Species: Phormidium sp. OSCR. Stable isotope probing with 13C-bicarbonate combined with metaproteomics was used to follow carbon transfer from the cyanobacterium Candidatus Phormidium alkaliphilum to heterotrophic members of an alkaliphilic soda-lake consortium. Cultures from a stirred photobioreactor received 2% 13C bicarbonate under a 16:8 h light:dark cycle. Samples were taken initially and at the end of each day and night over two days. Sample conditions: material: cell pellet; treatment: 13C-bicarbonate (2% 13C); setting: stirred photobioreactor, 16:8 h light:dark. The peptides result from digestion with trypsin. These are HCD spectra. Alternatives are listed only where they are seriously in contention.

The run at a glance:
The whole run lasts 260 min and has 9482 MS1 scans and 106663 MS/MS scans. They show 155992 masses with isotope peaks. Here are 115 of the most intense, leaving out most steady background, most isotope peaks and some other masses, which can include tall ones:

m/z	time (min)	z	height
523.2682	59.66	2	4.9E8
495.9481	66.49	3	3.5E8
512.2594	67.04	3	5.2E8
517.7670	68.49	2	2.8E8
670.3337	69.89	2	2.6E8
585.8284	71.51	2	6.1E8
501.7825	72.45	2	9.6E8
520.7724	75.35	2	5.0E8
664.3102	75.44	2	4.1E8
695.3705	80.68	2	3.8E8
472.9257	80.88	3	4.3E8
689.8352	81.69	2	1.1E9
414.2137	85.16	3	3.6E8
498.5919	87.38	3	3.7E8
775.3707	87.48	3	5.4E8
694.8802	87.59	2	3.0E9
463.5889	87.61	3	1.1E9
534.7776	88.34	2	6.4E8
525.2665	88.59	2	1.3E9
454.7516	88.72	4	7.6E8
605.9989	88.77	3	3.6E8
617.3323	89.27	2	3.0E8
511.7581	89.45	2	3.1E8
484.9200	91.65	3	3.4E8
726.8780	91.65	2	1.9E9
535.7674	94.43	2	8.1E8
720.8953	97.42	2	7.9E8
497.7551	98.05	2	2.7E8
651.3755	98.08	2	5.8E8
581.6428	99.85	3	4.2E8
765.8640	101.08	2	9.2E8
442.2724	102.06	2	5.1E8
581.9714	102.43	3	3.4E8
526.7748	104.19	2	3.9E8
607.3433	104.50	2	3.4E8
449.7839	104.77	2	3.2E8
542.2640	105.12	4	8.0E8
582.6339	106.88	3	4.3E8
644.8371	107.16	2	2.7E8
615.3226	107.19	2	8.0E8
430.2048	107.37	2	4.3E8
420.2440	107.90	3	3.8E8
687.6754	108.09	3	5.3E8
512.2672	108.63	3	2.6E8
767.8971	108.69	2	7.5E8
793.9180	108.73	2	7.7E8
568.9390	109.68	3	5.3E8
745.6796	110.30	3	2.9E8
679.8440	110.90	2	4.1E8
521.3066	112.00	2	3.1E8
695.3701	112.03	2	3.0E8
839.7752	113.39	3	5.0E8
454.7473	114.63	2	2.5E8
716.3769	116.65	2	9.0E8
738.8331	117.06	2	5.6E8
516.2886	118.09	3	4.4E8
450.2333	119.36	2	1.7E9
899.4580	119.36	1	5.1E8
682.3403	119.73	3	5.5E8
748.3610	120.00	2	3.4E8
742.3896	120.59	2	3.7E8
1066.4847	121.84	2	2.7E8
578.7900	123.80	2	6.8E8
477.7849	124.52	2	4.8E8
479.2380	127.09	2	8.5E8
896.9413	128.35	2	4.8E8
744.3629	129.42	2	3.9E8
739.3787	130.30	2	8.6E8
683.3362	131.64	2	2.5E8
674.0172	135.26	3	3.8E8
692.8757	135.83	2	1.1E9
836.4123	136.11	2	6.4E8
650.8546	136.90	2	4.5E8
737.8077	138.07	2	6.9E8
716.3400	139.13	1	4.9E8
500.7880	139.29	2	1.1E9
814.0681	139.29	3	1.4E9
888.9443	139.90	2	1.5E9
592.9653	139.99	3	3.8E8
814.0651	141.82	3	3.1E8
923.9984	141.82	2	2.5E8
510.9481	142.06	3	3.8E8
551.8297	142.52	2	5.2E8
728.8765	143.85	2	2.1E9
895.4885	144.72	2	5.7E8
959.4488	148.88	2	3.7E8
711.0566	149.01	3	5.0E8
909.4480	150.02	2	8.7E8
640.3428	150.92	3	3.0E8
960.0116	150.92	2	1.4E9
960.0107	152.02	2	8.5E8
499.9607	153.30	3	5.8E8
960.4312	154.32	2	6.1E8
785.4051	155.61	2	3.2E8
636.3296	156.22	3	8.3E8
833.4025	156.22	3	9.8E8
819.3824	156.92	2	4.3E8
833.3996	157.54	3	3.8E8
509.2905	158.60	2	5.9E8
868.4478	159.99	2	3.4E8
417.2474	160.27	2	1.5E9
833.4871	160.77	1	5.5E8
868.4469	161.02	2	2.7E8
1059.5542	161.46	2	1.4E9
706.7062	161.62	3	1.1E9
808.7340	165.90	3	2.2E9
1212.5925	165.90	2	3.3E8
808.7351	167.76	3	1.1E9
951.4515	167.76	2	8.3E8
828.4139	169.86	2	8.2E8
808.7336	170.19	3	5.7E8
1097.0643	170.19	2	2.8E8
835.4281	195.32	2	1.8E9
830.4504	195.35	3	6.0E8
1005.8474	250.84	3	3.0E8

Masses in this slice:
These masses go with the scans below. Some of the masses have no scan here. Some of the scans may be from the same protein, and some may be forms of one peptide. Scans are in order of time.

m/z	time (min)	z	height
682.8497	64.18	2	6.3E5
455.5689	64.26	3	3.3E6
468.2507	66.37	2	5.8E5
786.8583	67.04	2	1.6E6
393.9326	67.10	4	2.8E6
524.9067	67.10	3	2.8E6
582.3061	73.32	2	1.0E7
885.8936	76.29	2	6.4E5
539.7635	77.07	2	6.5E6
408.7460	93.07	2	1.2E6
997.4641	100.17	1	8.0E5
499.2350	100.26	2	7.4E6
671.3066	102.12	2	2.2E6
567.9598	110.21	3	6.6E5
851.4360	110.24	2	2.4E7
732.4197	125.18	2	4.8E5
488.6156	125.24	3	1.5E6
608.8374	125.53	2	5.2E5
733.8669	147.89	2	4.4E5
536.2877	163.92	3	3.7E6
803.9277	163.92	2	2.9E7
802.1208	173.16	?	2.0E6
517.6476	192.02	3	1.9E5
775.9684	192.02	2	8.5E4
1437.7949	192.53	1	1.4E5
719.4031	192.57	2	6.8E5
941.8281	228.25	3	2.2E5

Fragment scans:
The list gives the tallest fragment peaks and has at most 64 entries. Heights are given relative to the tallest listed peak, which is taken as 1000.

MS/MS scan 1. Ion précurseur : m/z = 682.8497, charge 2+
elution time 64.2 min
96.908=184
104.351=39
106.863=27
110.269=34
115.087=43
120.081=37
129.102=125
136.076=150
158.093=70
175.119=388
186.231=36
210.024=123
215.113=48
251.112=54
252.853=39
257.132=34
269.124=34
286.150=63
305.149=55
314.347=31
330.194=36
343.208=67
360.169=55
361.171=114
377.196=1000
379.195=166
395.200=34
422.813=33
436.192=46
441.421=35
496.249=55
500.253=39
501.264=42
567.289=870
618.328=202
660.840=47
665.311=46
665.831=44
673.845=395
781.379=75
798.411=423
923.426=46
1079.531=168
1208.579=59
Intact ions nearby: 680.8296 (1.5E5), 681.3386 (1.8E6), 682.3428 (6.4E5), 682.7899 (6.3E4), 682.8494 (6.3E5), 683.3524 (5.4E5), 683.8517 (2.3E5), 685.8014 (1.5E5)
Fragment matches:
136.076: immonium Y
158.093: y1-NH3
175.119: y1
215.113: y2-NH3
269.124: b2-NH3
286.150: b2
395.200: y3
496.249: y4
567.289: y5
618.328: y11 2+
673.845: precursor-H2O 2+
781.379: y7
798.411: b7
1079.531: y10
Suggested sequence: ERGQLVDATYGR
Estimated confidence: very strong, 99%

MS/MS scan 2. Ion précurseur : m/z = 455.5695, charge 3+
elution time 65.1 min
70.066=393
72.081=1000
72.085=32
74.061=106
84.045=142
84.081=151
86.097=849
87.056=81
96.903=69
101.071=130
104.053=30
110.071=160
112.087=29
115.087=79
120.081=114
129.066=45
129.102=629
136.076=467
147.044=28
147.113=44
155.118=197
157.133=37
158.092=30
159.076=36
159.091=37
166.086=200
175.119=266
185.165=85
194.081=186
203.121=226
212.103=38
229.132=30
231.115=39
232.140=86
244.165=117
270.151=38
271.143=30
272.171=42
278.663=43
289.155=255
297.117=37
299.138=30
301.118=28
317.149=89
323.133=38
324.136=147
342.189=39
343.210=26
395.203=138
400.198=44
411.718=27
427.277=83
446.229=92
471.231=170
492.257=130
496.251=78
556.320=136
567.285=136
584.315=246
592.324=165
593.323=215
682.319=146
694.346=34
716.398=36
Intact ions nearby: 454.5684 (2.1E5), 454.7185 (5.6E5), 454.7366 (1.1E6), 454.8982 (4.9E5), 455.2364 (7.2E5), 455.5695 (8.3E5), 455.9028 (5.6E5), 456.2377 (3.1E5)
The same neutral mass as scan 1, in a different charge state. The peaks in common include that scan's y1, y3, y4 and y5.
Fragment matches:
72.081: immonium V
74.061: immonium T
84.045: immonium E-H2O
86.097: immonium L/I
101.071: immonium Q
112.087: immonium R-NH3
136.076: immonium Y
158.092: y1-NH3
175.119: y1
232.140: y2
342.189: internal RGQ
395.203: y3
471.231: b4
496.251: y4
556.320: a5
567.285: y5
584.315: b5
682.319: y6
Suggested sequence: ERGQLVDATYGR
Estimated confidence: very strong, 99%

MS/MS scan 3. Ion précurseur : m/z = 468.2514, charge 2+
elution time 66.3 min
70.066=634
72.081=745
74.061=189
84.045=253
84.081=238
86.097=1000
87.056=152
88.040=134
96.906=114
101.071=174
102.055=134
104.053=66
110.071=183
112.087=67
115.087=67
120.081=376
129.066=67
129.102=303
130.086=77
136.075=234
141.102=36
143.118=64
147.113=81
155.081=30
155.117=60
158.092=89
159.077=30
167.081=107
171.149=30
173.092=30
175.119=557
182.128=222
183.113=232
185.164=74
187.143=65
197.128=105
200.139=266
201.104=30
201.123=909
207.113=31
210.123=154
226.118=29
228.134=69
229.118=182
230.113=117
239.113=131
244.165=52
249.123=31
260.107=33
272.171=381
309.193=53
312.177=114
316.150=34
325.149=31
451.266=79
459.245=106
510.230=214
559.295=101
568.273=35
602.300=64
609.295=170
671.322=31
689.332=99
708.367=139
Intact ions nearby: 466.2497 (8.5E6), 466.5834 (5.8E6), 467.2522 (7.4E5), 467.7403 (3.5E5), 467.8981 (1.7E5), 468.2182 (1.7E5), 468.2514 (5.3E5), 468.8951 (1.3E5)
Fragment matches:
72.081: immonium V
84.045: immonium Q-NH3
88.040: immonium D
101.071: a1
112.087: immonium R-NH3
136.075: immonium Y
158.092: y1-NH3
175.119: y1
200.139: a2
210.123: b2-H2O
228.134: b2
309.193: b3-H2O
459.245: precursor-H2O 2+
510.230: y4
609.295: y5
708.367: y6
Suggested sequence: QVVVGYDR
Estimated confidence: moderate, 75%

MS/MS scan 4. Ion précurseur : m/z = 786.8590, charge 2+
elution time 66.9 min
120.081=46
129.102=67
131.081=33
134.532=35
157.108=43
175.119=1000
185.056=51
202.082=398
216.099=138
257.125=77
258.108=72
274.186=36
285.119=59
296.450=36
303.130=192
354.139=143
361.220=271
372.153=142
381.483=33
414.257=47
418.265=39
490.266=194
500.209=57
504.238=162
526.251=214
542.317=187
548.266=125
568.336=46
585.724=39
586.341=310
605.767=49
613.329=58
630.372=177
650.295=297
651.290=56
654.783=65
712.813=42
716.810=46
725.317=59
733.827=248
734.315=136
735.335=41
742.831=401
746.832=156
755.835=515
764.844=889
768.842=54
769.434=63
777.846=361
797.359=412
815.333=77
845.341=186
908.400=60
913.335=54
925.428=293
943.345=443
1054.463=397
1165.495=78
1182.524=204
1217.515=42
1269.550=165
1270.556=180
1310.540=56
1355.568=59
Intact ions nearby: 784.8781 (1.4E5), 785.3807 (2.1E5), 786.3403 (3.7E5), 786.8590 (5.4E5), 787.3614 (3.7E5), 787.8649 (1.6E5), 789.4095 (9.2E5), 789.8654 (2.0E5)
Fragment matches:
120.081: immonium F
157.108: y1-H2O
175.119: y1
185.056: b2-NH3
202.082: b2
274.186: y2
285.119: b3-H2O
303.130: b3
361.220: y3
490.266: y4
650.295: y5
797.359: y6
908.400: y7-NH3
925.428: y7
1054.463: y8
Suggested sequence: SNTGREQFC(cam)ESVR isolated at M+3
Estimated confidence: very strong, 99%

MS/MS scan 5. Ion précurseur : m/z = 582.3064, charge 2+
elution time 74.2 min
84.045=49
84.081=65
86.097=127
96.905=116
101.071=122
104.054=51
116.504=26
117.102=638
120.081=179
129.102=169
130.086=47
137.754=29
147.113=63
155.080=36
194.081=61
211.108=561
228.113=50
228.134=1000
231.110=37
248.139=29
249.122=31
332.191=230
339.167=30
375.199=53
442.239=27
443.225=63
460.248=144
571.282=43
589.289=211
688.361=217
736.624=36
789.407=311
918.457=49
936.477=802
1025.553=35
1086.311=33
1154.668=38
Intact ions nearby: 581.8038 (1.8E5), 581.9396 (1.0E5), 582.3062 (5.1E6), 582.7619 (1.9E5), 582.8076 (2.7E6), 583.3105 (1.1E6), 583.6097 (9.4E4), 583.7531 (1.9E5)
Fragment matches:
84.045: immonium E-H2O
84.081: immonium K-NH3
101.071: immonium Q
120.081: immonium F
129.102: y1-H2O
130.086: y1-NH3
147.113: y1
211.108: b2-NH3
228.134: b2
231.110: internal FT-H2O
249.122: internal FT
332.191: y3
375.199: b3
442.239: y4-H2O
443.225: y4-NH3
460.248: y4
571.282: y5-H2O
589.289: y5
688.361: y6
789.407: y7
918.457: y8-H2O
936.477: y8
Suggested sequence: VQFTVEQGQK
Estimated confidence: very strong, 99%

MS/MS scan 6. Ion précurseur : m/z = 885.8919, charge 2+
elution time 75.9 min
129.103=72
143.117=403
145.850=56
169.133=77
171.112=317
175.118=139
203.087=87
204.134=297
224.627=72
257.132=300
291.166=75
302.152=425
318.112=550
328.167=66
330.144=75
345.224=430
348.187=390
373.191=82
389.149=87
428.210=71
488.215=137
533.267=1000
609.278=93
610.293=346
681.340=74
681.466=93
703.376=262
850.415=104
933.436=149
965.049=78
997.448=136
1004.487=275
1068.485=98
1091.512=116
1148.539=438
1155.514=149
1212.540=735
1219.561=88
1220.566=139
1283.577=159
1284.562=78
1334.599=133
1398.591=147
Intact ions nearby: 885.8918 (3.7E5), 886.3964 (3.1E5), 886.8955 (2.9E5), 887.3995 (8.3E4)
Fragment matches:
129.103: y1-H2O
143.117: a2
171.112: b2
203.087: internal MA
204.134: y2
291.166: y3
302.152: b3
318.112: internal MAD
348.187: y4
373.191: b4
389.149: internal MADA
488.215: b5
533.267: y6
703.376: y8
850.415: y9
997.448: y10
1004.487: y11-CH4SO
1068.485: y11
1091.512: y12-CH4SO
1148.539: y13-CH4SO
1155.514: y12
1212.540: y13
1283.577: y14
1334.599: y15-CH4SO
1398.591: y15
Suggested sequence: AVMADAGSAM(ox)M(ox)GIGQGSGK
Estimated confidence: very strong, 99%

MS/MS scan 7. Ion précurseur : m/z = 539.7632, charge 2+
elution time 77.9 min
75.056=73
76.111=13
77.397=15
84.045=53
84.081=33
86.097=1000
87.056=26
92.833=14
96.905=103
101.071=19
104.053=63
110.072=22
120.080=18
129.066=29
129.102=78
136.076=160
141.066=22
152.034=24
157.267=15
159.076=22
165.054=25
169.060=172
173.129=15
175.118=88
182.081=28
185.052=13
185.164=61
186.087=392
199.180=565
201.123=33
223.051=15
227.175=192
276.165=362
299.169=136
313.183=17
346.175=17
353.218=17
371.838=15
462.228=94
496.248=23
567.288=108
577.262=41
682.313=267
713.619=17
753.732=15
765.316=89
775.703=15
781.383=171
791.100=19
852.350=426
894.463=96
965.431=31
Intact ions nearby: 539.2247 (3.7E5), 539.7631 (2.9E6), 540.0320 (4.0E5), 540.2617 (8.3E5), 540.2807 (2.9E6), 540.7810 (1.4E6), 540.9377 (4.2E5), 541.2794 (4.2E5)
Fragment matches:
86.097: immonium L/I
104.053: immonium M
173.129: internal LS-CO
175.118: y1
199.180: a2
201.123: internal LS
227.175: b2
276.165: y2
353.218: b4-H2O
462.228: y4
577.262: y5
765.316: y7
852.350: y8
965.431: y9
Suggested sequence: ILSGMDADTR
Estimated confidence: very strong, 99%

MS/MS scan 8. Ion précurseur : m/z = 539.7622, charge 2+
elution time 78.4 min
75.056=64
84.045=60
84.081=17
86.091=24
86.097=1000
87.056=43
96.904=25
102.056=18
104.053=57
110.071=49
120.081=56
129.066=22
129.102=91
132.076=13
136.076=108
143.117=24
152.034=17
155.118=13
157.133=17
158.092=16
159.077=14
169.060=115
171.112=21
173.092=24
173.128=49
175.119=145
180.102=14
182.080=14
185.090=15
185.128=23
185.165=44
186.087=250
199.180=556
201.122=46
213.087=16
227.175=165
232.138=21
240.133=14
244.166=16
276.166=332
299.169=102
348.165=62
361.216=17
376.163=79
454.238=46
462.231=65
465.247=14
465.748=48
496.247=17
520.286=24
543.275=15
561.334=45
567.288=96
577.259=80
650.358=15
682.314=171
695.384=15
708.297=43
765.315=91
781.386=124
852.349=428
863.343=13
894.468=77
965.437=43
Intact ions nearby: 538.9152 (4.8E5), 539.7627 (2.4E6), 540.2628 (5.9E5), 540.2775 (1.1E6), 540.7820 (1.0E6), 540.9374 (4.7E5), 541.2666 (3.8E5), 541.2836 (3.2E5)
The same precursor as scan 7. The peaks in common include that scan's b2, y1, y2, y4, y5, y7, y8 and y9.
Fragment matches:
86.097: immonium L/I
104.053: immonium M
158.092: y1-NH3
173.128: internal LS-CO
175.119: y1
199.180: a2
201.122: internal LS
227.175: b2
276.166: y2
462.231: y4
577.259: y5
708.297: y6
765.315: y7
852.349: y8
965.437: y9
Suggested sequence: ILSGMDADTR
Estimated confidence: very strong, 99%

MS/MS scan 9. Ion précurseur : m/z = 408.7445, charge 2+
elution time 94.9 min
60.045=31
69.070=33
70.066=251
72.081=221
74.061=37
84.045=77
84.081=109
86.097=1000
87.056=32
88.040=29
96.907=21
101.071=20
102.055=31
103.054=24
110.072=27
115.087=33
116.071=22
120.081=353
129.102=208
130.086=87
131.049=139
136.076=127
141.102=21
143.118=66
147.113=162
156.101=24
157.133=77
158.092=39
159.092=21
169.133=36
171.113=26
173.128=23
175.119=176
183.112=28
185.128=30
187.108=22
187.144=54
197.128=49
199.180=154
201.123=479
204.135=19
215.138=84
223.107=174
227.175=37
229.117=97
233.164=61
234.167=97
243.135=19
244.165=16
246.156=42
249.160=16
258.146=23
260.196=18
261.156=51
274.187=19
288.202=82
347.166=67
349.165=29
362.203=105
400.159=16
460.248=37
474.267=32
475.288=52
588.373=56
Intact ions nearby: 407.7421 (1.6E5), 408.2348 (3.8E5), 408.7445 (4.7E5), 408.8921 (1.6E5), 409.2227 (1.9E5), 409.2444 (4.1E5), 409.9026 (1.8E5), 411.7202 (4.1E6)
Fragment matches:
60.045: immonium S
84.045: immonium Q-NH3
84.081: immonium K-NH3
86.097: immonium L/I
88.040: immonium D
101.071: immonium Q
129.102: y1-H2O
130.086: y1-NH3
147.113: y1
201.123: a2
229.117: b2
260.196: y2
475.288: y4
588.373: y5
Suggested sequence: IDISQIK
Estimated confidence: weak, 40%

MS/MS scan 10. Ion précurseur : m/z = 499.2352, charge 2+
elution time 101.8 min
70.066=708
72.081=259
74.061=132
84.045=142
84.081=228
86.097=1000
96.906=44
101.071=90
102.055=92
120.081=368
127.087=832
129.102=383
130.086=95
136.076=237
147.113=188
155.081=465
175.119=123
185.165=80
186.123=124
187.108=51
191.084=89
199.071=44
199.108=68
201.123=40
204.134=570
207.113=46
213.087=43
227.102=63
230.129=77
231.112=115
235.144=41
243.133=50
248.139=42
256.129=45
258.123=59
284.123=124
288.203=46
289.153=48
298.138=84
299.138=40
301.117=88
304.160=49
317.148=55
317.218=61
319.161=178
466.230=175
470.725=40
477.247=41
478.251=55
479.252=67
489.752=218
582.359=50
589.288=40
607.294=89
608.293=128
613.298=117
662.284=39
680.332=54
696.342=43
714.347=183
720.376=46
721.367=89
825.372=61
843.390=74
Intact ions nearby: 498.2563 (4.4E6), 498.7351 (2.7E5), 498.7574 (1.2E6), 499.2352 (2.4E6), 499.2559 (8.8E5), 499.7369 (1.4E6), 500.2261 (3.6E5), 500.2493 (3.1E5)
Fragment matches:
70.066: immonium P
74.061: immonium T
84.045: immonium E-H2O
84.081: immonium K-NH3
102.055: immonium E
120.081: immonium F
127.087: a2
129.102: y1-H2O
130.086: y1-NH3
147.113: y1
155.081: b2
186.123: y2-H2O
187.108: y2-NH3
199.108: internal PE-CO
204.134: y2
227.102: internal PE
256.129: a3
284.123: b3
319.161: y3
466.230: y4
470.725: y8 2+
613.298: y5
696.342: y6-H2O
714.347: y6
825.372: y7-H2O
843.390: y7
Suggested sequence: GPETFFDGK
Estimated confidence: very strong, 99%

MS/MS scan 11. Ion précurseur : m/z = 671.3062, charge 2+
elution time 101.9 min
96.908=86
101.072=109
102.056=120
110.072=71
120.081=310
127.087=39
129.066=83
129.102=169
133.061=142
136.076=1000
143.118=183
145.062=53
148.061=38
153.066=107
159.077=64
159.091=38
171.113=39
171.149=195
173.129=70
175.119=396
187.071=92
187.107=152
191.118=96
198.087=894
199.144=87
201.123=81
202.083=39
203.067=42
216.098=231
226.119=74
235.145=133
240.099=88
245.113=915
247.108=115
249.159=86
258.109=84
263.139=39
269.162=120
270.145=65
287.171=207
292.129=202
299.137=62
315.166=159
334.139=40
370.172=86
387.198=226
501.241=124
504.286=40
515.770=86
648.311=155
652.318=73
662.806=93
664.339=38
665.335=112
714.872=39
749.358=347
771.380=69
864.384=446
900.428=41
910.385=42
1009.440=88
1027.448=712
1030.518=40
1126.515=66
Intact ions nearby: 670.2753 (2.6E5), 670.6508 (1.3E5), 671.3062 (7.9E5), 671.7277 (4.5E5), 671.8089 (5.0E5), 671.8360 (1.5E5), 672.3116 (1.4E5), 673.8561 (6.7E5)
Fragment matches:
120.081: immonium F
136.076: immonium Y
143.118: internal AV-CO
145.062: b2
159.077: internal SA
171.113: internal AV
175.119: y1
198.087: b3-H2O
216.098: b3
235.145: internal VY-CO
263.139: internal VY
287.171: a4
315.166: b4
370.172: y3-NH3
387.198: y3
501.241: y4
648.311: y5
749.358: y6
864.384: y7
1009.440: y8-H2O
1027.448: y8
1126.515: y9
Suggested sequence: GSAVYDTFNPDR
Estimated confidence: very strong, 99%

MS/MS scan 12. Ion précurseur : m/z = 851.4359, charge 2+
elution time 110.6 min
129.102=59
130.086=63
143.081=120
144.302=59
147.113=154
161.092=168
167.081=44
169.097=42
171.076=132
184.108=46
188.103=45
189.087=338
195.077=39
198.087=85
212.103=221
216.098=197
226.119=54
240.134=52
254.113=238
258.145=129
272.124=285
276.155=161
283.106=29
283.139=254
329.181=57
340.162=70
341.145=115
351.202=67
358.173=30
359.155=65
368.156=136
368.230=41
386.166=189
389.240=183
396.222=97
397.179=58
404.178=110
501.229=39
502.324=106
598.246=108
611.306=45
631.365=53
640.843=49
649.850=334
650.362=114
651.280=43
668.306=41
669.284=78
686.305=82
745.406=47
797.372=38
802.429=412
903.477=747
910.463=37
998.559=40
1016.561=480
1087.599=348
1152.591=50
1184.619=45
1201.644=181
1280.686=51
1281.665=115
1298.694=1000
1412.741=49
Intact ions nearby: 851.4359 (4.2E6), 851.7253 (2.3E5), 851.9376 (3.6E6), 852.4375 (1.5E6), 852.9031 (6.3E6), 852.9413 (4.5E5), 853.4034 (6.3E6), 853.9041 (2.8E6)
Fragment matches:
129.102: y1-H2O
130.086: y1-NH3
147.113: y1
161.092: a2
171.076: b2-H2O
184.108: internal NP-CO
188.103: internal TN-CO
189.087: b2
198.087: internal TN-H2O
212.103: internal NP
216.098: internal TN
258.145: y2-H2O
272.124: b3-H2O
276.155: y2
283.139: internal PNA
386.166: b4-H2O
389.240: y3
396.222: internal PNAL
397.179: internal NPNA
404.178: b4
501.229: b5
502.324: y4
598.246: b6-NH3
631.365: y5
640.843: y12-H2O 2+
649.850: y12 2+
668.306: b7-H2O
669.284: b7-NH3
686.305: b7
745.406: y6
802.429: y7
903.477: y8
998.559: y9-H2O
1016.561: y9
1087.599: y10
1184.619: y11-NH3
1201.644: y11
1280.686: y12-H2O
1281.665: y12-NH3
1298.694: y12
1412.741: y13
Suggested sequence: STTNPNALTGNELLEK
Estimated confidence: very strong, 99%

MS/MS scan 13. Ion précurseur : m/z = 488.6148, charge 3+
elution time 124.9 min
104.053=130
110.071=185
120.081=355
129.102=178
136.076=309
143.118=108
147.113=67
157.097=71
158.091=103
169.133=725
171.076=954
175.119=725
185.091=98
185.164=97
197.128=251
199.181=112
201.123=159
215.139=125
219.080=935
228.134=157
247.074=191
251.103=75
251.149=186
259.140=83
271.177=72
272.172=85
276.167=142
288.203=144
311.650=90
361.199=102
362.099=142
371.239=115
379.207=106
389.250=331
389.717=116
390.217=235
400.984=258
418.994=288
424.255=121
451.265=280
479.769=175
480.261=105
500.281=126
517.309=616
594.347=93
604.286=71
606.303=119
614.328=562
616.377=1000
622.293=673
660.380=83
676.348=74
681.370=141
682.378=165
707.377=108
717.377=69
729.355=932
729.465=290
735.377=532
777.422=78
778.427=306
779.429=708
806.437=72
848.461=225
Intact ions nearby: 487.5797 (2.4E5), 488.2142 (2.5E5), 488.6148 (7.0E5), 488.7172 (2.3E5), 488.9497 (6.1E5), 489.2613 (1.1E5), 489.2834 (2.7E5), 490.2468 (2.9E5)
Fragment matches:
110.071: immonium H
158.091: y1-NH3
175.119: y1
251.149: b2
259.140: y2-NH3
276.167: y2
311.650: b5 2+
361.199: b3-H2O
371.239: y3-H2O
379.207: b3
389.250: y3
500.281: y4-NH3
517.309: y4
604.286: b5-H2O
616.377: y5
622.293: b5
729.465: y6
735.377: b6
848.461: b7
Suggested sequence: HLQQDLIVQLTR
Estimated confidence: very strong, 99%

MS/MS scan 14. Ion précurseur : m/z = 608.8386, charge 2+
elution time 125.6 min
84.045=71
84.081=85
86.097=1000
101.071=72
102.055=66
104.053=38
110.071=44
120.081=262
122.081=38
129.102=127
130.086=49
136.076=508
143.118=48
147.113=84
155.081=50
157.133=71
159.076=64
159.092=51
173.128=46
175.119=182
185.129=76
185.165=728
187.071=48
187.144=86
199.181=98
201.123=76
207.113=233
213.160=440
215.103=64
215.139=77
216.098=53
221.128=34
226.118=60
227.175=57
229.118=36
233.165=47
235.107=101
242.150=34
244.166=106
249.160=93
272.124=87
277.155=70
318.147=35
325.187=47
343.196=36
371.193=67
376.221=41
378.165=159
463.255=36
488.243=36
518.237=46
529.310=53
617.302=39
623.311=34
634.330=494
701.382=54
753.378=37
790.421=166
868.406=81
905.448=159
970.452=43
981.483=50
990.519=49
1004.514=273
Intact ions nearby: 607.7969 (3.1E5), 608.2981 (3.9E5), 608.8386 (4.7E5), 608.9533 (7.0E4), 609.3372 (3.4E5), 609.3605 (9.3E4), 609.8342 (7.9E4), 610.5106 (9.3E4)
Fragment matches:
84.045: immonium Q-NH3
86.097: immonium L/I
101.071: immonium Q
120.081: immonium F
175.119: y1
185.165: a2
207.113: internal FS-CO
213.160: b2
215.103: internal VD
226.118: internal PQ
235.107: internal FS
272.124: internal VDG
325.187: internal VPQ
371.193: internal VDGV
617.302: y5-NH3
634.330: y5
790.421: y7
905.448: y8
1004.514: y9
Suggested sequence: VIVDGVPQFSR
Estimated confidence: very strong, 99%

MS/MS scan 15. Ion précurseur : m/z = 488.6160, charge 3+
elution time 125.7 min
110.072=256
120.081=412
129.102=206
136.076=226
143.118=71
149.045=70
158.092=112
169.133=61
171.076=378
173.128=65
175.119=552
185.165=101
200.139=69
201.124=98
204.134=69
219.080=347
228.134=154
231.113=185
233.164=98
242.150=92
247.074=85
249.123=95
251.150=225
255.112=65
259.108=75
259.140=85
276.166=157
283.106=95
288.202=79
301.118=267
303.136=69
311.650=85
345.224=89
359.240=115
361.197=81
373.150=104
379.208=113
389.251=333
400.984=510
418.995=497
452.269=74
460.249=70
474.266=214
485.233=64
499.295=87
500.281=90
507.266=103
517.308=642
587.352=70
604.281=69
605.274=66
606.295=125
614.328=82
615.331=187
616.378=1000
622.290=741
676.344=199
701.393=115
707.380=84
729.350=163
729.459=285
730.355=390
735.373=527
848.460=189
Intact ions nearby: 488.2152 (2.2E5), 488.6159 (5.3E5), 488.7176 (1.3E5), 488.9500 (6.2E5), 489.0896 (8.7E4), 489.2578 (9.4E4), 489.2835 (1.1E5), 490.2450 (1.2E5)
Same precursor as scan 13. The peaks in common include scan 13's b6, b7, y1, y2, y3, y4, y5 and y6.
Fragment matches:
110.072: immonium H
158.092: y1-NH3
175.119: y1
200.139: internal VQ-CO
228.134: internal VQ
242.150: internal LQ
251.150: b2
259.140: y2-NH3
276.166: y2
303.136: b5-NH3 2+
311.650: b5 2+
361.197: b3-H2O
379.208: b3
389.251: y3
474.266: b8 2+
485.233: internal LQQD
499.295: y4-H2O
500.281: y4-NH3
507.266: b4
517.308: y4
604.281: b5-H2O
616.378: y5
622.290: b5
707.380: a6
729.459: y6
735.373: b6
848.460: b7
Suggested sequence: HLQQDLIVQLTR
Estimated confidence: very strong, 99%

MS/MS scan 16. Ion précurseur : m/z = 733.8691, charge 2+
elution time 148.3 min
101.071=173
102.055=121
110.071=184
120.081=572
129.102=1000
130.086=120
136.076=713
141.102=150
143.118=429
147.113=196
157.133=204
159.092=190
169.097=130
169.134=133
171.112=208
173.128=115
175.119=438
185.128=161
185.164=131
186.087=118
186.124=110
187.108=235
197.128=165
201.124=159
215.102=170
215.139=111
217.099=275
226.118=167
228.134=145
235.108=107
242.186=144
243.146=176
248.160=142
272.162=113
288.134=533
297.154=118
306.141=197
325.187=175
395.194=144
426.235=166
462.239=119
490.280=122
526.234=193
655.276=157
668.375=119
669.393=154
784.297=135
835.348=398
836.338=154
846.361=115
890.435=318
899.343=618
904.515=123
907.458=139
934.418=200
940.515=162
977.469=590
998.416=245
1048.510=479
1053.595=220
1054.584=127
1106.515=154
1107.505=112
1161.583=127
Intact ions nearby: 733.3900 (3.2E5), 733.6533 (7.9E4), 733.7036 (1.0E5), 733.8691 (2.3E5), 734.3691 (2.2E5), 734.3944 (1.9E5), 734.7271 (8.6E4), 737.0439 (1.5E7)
Fragment matches: none
Suggested sequence: unknown
Several fragments fit a peptide of similar m/z: LKQEGIDVGLINKPTLNVVDEEMM(ox)TK, charge 4, m/z 733.39; its peaks: y1 147.113, b2 242.186, y2 248.160, y3 395.194, y4 526.234, y5 655.276, b6 669.393, y7 899.343, b9 940.515, y8 998.416, b10 1053.595

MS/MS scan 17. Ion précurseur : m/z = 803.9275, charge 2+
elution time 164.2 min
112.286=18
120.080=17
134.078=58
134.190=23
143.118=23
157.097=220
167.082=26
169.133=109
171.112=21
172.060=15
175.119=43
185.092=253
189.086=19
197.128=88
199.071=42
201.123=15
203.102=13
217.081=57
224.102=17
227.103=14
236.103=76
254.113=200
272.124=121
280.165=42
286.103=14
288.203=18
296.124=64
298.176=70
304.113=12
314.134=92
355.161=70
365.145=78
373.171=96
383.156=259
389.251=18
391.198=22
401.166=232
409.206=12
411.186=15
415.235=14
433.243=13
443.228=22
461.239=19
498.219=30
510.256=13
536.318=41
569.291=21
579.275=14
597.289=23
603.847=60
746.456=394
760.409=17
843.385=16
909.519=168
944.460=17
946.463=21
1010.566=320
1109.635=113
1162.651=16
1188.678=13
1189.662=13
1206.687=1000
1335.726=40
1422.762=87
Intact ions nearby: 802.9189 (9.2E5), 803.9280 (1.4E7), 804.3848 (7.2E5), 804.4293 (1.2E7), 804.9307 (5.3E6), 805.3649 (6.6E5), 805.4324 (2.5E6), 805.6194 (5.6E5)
Fragment matches:
120.080: immonium F
157.097: a2
167.082: b2-H2O
169.133: internal PV-CO
175.119: y1
185.092: b2
189.086: internal SE-CO
197.128: internal PV
199.071: internal SE-H2O
201.123: internal VT
217.081: internal SE
227.103: internal EP
254.113: b3-H2O
272.124: b3
280.165: internal PVT-H2O
288.203: y2
296.124: internal PSE-H2O
298.176: internal PVT
314.134: internal PSE
373.171: a4
383.156: b4-H2O
389.251: y3
401.166: b4
411.186: internal PSEP
461.239: internal PVTY
498.219: b5
510.256: internal PSEPV
536.318: y4
569.291: a6
579.275: b6-H2O
597.289: b6
603.847: y10 2+
746.456: y6
760.409: y13 2+
843.385: b8-H2O
909.519: y7
1010.566: y8
1109.635: y9
1188.678: y10-H2O
1189.662: y10-NH3
1206.687: y10
1335.726: y11
1422.762: y12
Suggested sequence: SPSEPVTYPIFTIR
Estimated confidence: very strong, 99%

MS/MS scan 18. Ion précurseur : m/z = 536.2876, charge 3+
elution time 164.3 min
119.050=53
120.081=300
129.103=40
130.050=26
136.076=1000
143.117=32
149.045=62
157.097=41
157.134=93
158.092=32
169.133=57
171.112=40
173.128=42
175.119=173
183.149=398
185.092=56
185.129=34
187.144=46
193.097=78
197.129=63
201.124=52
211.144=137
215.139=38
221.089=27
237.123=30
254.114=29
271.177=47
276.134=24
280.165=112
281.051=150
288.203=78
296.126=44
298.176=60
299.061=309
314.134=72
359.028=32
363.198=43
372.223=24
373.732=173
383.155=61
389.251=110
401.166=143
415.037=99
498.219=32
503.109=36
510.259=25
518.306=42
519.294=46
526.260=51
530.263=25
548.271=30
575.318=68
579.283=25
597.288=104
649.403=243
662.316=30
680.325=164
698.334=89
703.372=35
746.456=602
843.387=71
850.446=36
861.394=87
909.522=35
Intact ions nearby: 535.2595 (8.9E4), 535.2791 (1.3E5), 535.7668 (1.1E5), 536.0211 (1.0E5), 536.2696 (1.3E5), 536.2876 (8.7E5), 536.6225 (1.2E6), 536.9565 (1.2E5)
Same neutral mass as scan 17, in a different charge state and at about the same time. Shared peaks include scan 17's b4, b5, b6, y1, y2, y3, y6 and y7.
Fragment matches:
120.081: immonium F
136.076: immonium Y
157.097: a2
158.092: y1-NH3
169.133: internal PV-CO
173.128: internal VT-CO
175.119: y1
183.149: internal PI-CO
185.092: b2
187.144: internal TI-CO
197.129: internal PV
201.124: internal VT
211.144: internal PI
215.139: internal TI
254.114: b3-H2O
271.177: y2-NH3
280.165: internal PVT-H2O
288.203: y2
296.126: internal PSE-H2O
298.176: internal PVT
314.134: internal PSE
372.223: y3-NH3
373.732: y6 2+
383.155: b4-H2O
389.251: y3
401.166: b4
498.219: b5
510.259: internal PSEPV
518.306: y4-H2O
519.294: y4-NH3
579.283: b6-H2O
597.288: b6
649.403: y5
680.325: b7-H2O
698.334: b7
703.372: y12-NH3 2+
746.456: y6
843.387: b8-H2O
861.394: b8
909.522: y7
Suggested sequence: SPSEPVTYPIFTIR
Estimated confidence: very strong, 99%

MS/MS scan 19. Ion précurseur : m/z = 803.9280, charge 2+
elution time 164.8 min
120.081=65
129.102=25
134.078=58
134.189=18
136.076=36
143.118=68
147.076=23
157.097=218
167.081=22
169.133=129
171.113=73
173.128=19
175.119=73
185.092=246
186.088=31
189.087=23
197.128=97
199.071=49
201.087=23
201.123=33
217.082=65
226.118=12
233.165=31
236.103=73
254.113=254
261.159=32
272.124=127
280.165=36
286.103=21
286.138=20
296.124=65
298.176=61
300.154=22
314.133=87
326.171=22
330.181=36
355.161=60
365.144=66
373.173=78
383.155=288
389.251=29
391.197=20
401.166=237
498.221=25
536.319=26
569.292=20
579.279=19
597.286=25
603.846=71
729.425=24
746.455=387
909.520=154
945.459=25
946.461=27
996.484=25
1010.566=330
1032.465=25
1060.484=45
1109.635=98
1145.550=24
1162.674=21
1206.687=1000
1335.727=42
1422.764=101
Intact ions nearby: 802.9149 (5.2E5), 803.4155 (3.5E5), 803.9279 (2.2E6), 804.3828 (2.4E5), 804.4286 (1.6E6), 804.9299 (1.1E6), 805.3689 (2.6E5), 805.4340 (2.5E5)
Same neutral mass as scan 18, in a different charge state and at about the same time. The peaks in common include scan 18's b2, b4, b5, b6, y1, y3, y6 and y7.
Fragment matches:
120.081: immonium F
136.076: immonium Y
157.097: a2
167.081: b2-H2O
169.133: internal PV-CO
173.128: internal VT-CO
175.119: y1
185.092: b2
189.087: internal SE-CO
197.128: internal PV
199.071: internal SE-H2O
201.123: internal VT
217.082: internal SE
233.165: internal IF-CO
254.113: b3-H2O
261.159: internal IF
272.124: b3
280.165: internal PVT-H2O
296.124: internal PSE-H2O
298.176: internal PVT
314.133: internal PSE
326.171: internal EPV
373.173: a4
383.155: b4-H2O
389.251: y3
401.166: b4
498.221: b5
536.319: y4
569.292: a6
579.279: b6-H2O
597.286: b6
603.846: y10 2+
729.425: y6-NH3
746.455: y6
909.520: y7
1010.566: y8
1109.635: y9
1206.687: y10
1335.727: y11
1422.764: y12
Suggested sequence: SPSEPVTYPIFTIR
Estimated confidence: very strong, 99%

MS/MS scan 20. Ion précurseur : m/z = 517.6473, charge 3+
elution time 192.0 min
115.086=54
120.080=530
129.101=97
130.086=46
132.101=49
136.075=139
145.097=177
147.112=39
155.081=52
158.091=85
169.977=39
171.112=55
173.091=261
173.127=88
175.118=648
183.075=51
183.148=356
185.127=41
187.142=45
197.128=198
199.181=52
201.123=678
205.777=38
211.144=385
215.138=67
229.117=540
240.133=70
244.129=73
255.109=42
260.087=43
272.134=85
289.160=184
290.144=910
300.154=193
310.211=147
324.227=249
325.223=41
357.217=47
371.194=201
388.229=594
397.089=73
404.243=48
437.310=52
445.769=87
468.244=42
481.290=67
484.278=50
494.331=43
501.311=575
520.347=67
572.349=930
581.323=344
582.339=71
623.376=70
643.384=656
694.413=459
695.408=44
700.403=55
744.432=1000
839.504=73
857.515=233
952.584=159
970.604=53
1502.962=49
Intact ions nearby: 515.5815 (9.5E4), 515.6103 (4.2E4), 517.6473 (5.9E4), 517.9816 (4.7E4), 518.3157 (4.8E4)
Fragment matches:
145.097: internal TA-CO
155.081: internal TA-H2O
158.091: y1-NH3
173.091: internal TA
175.118: y1
183.148: internal PI-CO
185.127: internal AL
187.142: internal LT-CO
197.128: internal LT-H2O
201.123: a2
211.144: internal PI
215.138: internal LT
229.117: b2
240.133: internal AAP
244.129: internal TAA
272.134: y2-NH3
289.160: y2
300.154: b3
324.227: internal PIL
371.194: b4
388.229: y3
437.310: internal PILL
468.244: b5
501.311: y4
572.349: y5
581.323: b6
643.384: y6
694.413: b7
744.432: y7
839.504: y8-H2O
857.515: y8
952.584: y9-H2O
970.604: y9
Suggested sequence: VEAAPILLTAALVNR
Estimated confidence: very strong, 99%

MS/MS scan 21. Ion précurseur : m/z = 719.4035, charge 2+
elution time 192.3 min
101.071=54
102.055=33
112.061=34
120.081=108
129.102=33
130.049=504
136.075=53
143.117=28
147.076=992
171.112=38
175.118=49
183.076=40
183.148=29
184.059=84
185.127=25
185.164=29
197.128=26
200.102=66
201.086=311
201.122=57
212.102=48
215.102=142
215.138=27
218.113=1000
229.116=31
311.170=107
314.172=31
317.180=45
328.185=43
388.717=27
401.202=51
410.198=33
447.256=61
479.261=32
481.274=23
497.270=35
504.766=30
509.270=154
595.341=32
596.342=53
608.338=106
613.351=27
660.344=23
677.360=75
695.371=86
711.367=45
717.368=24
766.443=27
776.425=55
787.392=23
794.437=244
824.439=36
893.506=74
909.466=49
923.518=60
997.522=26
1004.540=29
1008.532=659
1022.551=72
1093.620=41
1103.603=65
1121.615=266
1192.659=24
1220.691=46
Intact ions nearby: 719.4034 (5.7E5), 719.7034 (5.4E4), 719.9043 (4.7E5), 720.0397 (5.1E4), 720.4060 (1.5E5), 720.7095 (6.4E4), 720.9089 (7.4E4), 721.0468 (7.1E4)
Fragment matches:
101.071: immonium Q
130.049: y1-NH3
143.117: internal VA-CO
147.076: y1
171.112: internal VA
197.128: b2
200.102: y2-H2O
201.086: y2-NH3
201.122: internal DL-CO
212.102: internal PN
215.102: internal VD
218.113: y2
229.116: internal DL
311.170: internal PNV
314.172: internal VVD
317.180: y3
328.185: internal VDL
401.202: internal SVVD
481.274: a5
497.270: internal PNVSV
509.270: b5
596.342: internal PNVSVV
608.338: b6
677.360: b7-H2O
695.371: b7
766.443: a8
776.425: b8-H2O
794.437: b8
893.506: b9
1008.532: b10
1093.620: a11
1103.603: b11-H2O
1121.615: b11
1220.691: b12
Suggested sequence: VPTPNVSVVDLVAQ
Estimated confidence: very strong, 99%

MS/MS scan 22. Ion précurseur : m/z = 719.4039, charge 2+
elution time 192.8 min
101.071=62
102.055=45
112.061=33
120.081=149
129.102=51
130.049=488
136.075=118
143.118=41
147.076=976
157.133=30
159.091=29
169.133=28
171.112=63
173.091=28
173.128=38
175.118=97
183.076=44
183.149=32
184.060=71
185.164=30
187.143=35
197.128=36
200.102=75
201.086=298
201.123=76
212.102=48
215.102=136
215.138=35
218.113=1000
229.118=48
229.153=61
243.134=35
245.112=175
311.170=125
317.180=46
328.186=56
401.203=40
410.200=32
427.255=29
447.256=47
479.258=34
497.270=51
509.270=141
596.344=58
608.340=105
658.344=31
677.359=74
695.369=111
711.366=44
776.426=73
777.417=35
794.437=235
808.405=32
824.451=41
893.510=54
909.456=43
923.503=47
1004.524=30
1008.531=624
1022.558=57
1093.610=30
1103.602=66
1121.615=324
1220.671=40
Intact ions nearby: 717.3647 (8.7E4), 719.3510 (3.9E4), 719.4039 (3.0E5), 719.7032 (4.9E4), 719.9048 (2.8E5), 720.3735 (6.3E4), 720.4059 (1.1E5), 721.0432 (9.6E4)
The same precursor as scan 21. Shared peaks include scan 21's b7, b8, b9, b10, b11, y1, y2 and y3.
Fragment matches:
101.071: immonium Q
130.049: y1-NH3
143.118: internal VA-CO
147.076: y1
169.133: a2
171.112: internal VA
197.128: b2
200.102: y2-H2O
201.086: y2-NH3
201.123: internal DL-CO
212.102: internal PN
215.102: internal VD
218.113: y2
229.118: internal DL
311.170: internal PNV
317.180: y3
328.186: internal VDL
401.203: internal SVVD
410.200: internal PTPN
427.255: internal VVDL
497.270: internal PNVSV
509.270: b5
608.340: b6
677.359: b7-H2O
695.369: b7
776.426: b8-H2O
777.417: b8-NH3
794.437: b8
893.510: b9
1008.531: b10
1103.602: b11-H2O
1121.615: b11
Suggested sequence: VPTPNVSVVDLVAQ
Estimated confidence: very strong, 99%

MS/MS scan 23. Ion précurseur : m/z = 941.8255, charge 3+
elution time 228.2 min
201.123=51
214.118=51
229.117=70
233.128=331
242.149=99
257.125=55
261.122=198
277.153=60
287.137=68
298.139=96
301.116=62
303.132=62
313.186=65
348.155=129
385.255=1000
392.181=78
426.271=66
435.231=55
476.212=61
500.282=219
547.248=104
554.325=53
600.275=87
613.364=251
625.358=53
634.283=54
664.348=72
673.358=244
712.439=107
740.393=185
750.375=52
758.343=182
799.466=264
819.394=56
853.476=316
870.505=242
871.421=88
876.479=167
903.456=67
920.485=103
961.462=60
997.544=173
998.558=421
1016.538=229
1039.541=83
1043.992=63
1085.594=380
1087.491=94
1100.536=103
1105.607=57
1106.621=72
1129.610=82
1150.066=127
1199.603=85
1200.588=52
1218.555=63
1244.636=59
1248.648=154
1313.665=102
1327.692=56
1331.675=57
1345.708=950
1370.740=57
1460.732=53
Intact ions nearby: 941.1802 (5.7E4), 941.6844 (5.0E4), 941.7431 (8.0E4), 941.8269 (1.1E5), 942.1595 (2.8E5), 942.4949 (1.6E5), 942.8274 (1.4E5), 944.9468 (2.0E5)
Fragment matches:
201.123: internal DI-CO
229.117: internal DI
233.128: internal PY-CO
242.149: internal LQ
257.125: internal QQ
261.122: internal PY
277.153: internal IY
287.137: internal SGAA
313.186: internal ALQ
348.155: internal PYS
385.255: y3
392.181: internal DIY
426.271: b4
476.212: internal PYSGA
500.282: y4
547.248: internal PYSGAA
554.325: b5
613.364: y5
625.358: b6
664.348: y13-H2O 2+
673.358: y13 2+
712.439: y6
740.393: b7
799.466: y7
853.476: b8
870.505: y8
998.558: y10
1016.538: b9
1085.594: y11
1129.610: b10
1199.603: y22 2+
1244.636: b11
1248.648: y12
1313.665: b12-H2O
1327.692: y13-H2O
1331.675: b12
1345.708: y13
1460.732: b13-H2O
Suggested sequence: LALQQADIYLDSFPYSGAASVLDPLR
Estimated confidence: very strong, 99%

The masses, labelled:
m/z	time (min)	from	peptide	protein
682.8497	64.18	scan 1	ERGQLVDATYGR	Putative regulatory protein Osc7112_2697 (K9VGP8)
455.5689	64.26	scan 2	ERGQLVDATYGR	Putative regulatory protein Osc7112_2697 (K9VGP8)
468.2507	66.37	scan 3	QVVVGYDR (uncertain)	-
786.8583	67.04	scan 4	SNTGREQFC(cam)ESVR isolated at M+3	-
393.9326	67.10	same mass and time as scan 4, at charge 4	SNTGREQFC(cam)ESVR isolated at M+3	-
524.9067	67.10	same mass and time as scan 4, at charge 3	SNTGREQFC(cam)ESVR isolated at M+3	-
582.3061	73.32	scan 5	VQFTVEQGQK	-
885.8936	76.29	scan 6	AVMADAGSAM(ox)M(ox)GIGQGSGK	-
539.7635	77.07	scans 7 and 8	ILSGMDADTR	-
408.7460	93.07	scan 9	IDISQIK (only a guess)	-
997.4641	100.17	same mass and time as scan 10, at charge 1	GPETFFDGK	-
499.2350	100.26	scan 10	GPETFFDGK	-
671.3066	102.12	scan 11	GSAVYDTFNPDR	UDP-glucose 6-dehydrogenase (A0A1U7J103)
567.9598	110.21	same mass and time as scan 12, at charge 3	STTNPNALTGNELLEK	-
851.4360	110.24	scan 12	STTNPNALTGNELLEK	-
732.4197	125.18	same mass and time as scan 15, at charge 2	HLQQDLIVQLTR	-
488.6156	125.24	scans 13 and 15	HLQQDLIVQLTR	-
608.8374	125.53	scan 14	VIVDGVPQFSR	-
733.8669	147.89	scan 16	unknown	-
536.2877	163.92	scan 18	SPSEPVTYPIFTIR	-
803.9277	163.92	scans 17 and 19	SPSEPVTYPIFTIR	-
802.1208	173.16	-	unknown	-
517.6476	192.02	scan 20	VEAAPILLTAALVNR	-
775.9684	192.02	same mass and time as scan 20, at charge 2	VEAAPILLTAALVNR	-
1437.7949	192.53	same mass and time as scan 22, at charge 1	VPTPNVSVVDLVAQ	-
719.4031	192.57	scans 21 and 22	VPTPNVSVVDLVAQ	-
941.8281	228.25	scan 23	LALQQADIYLDSFPYSGAASVLDPLR	-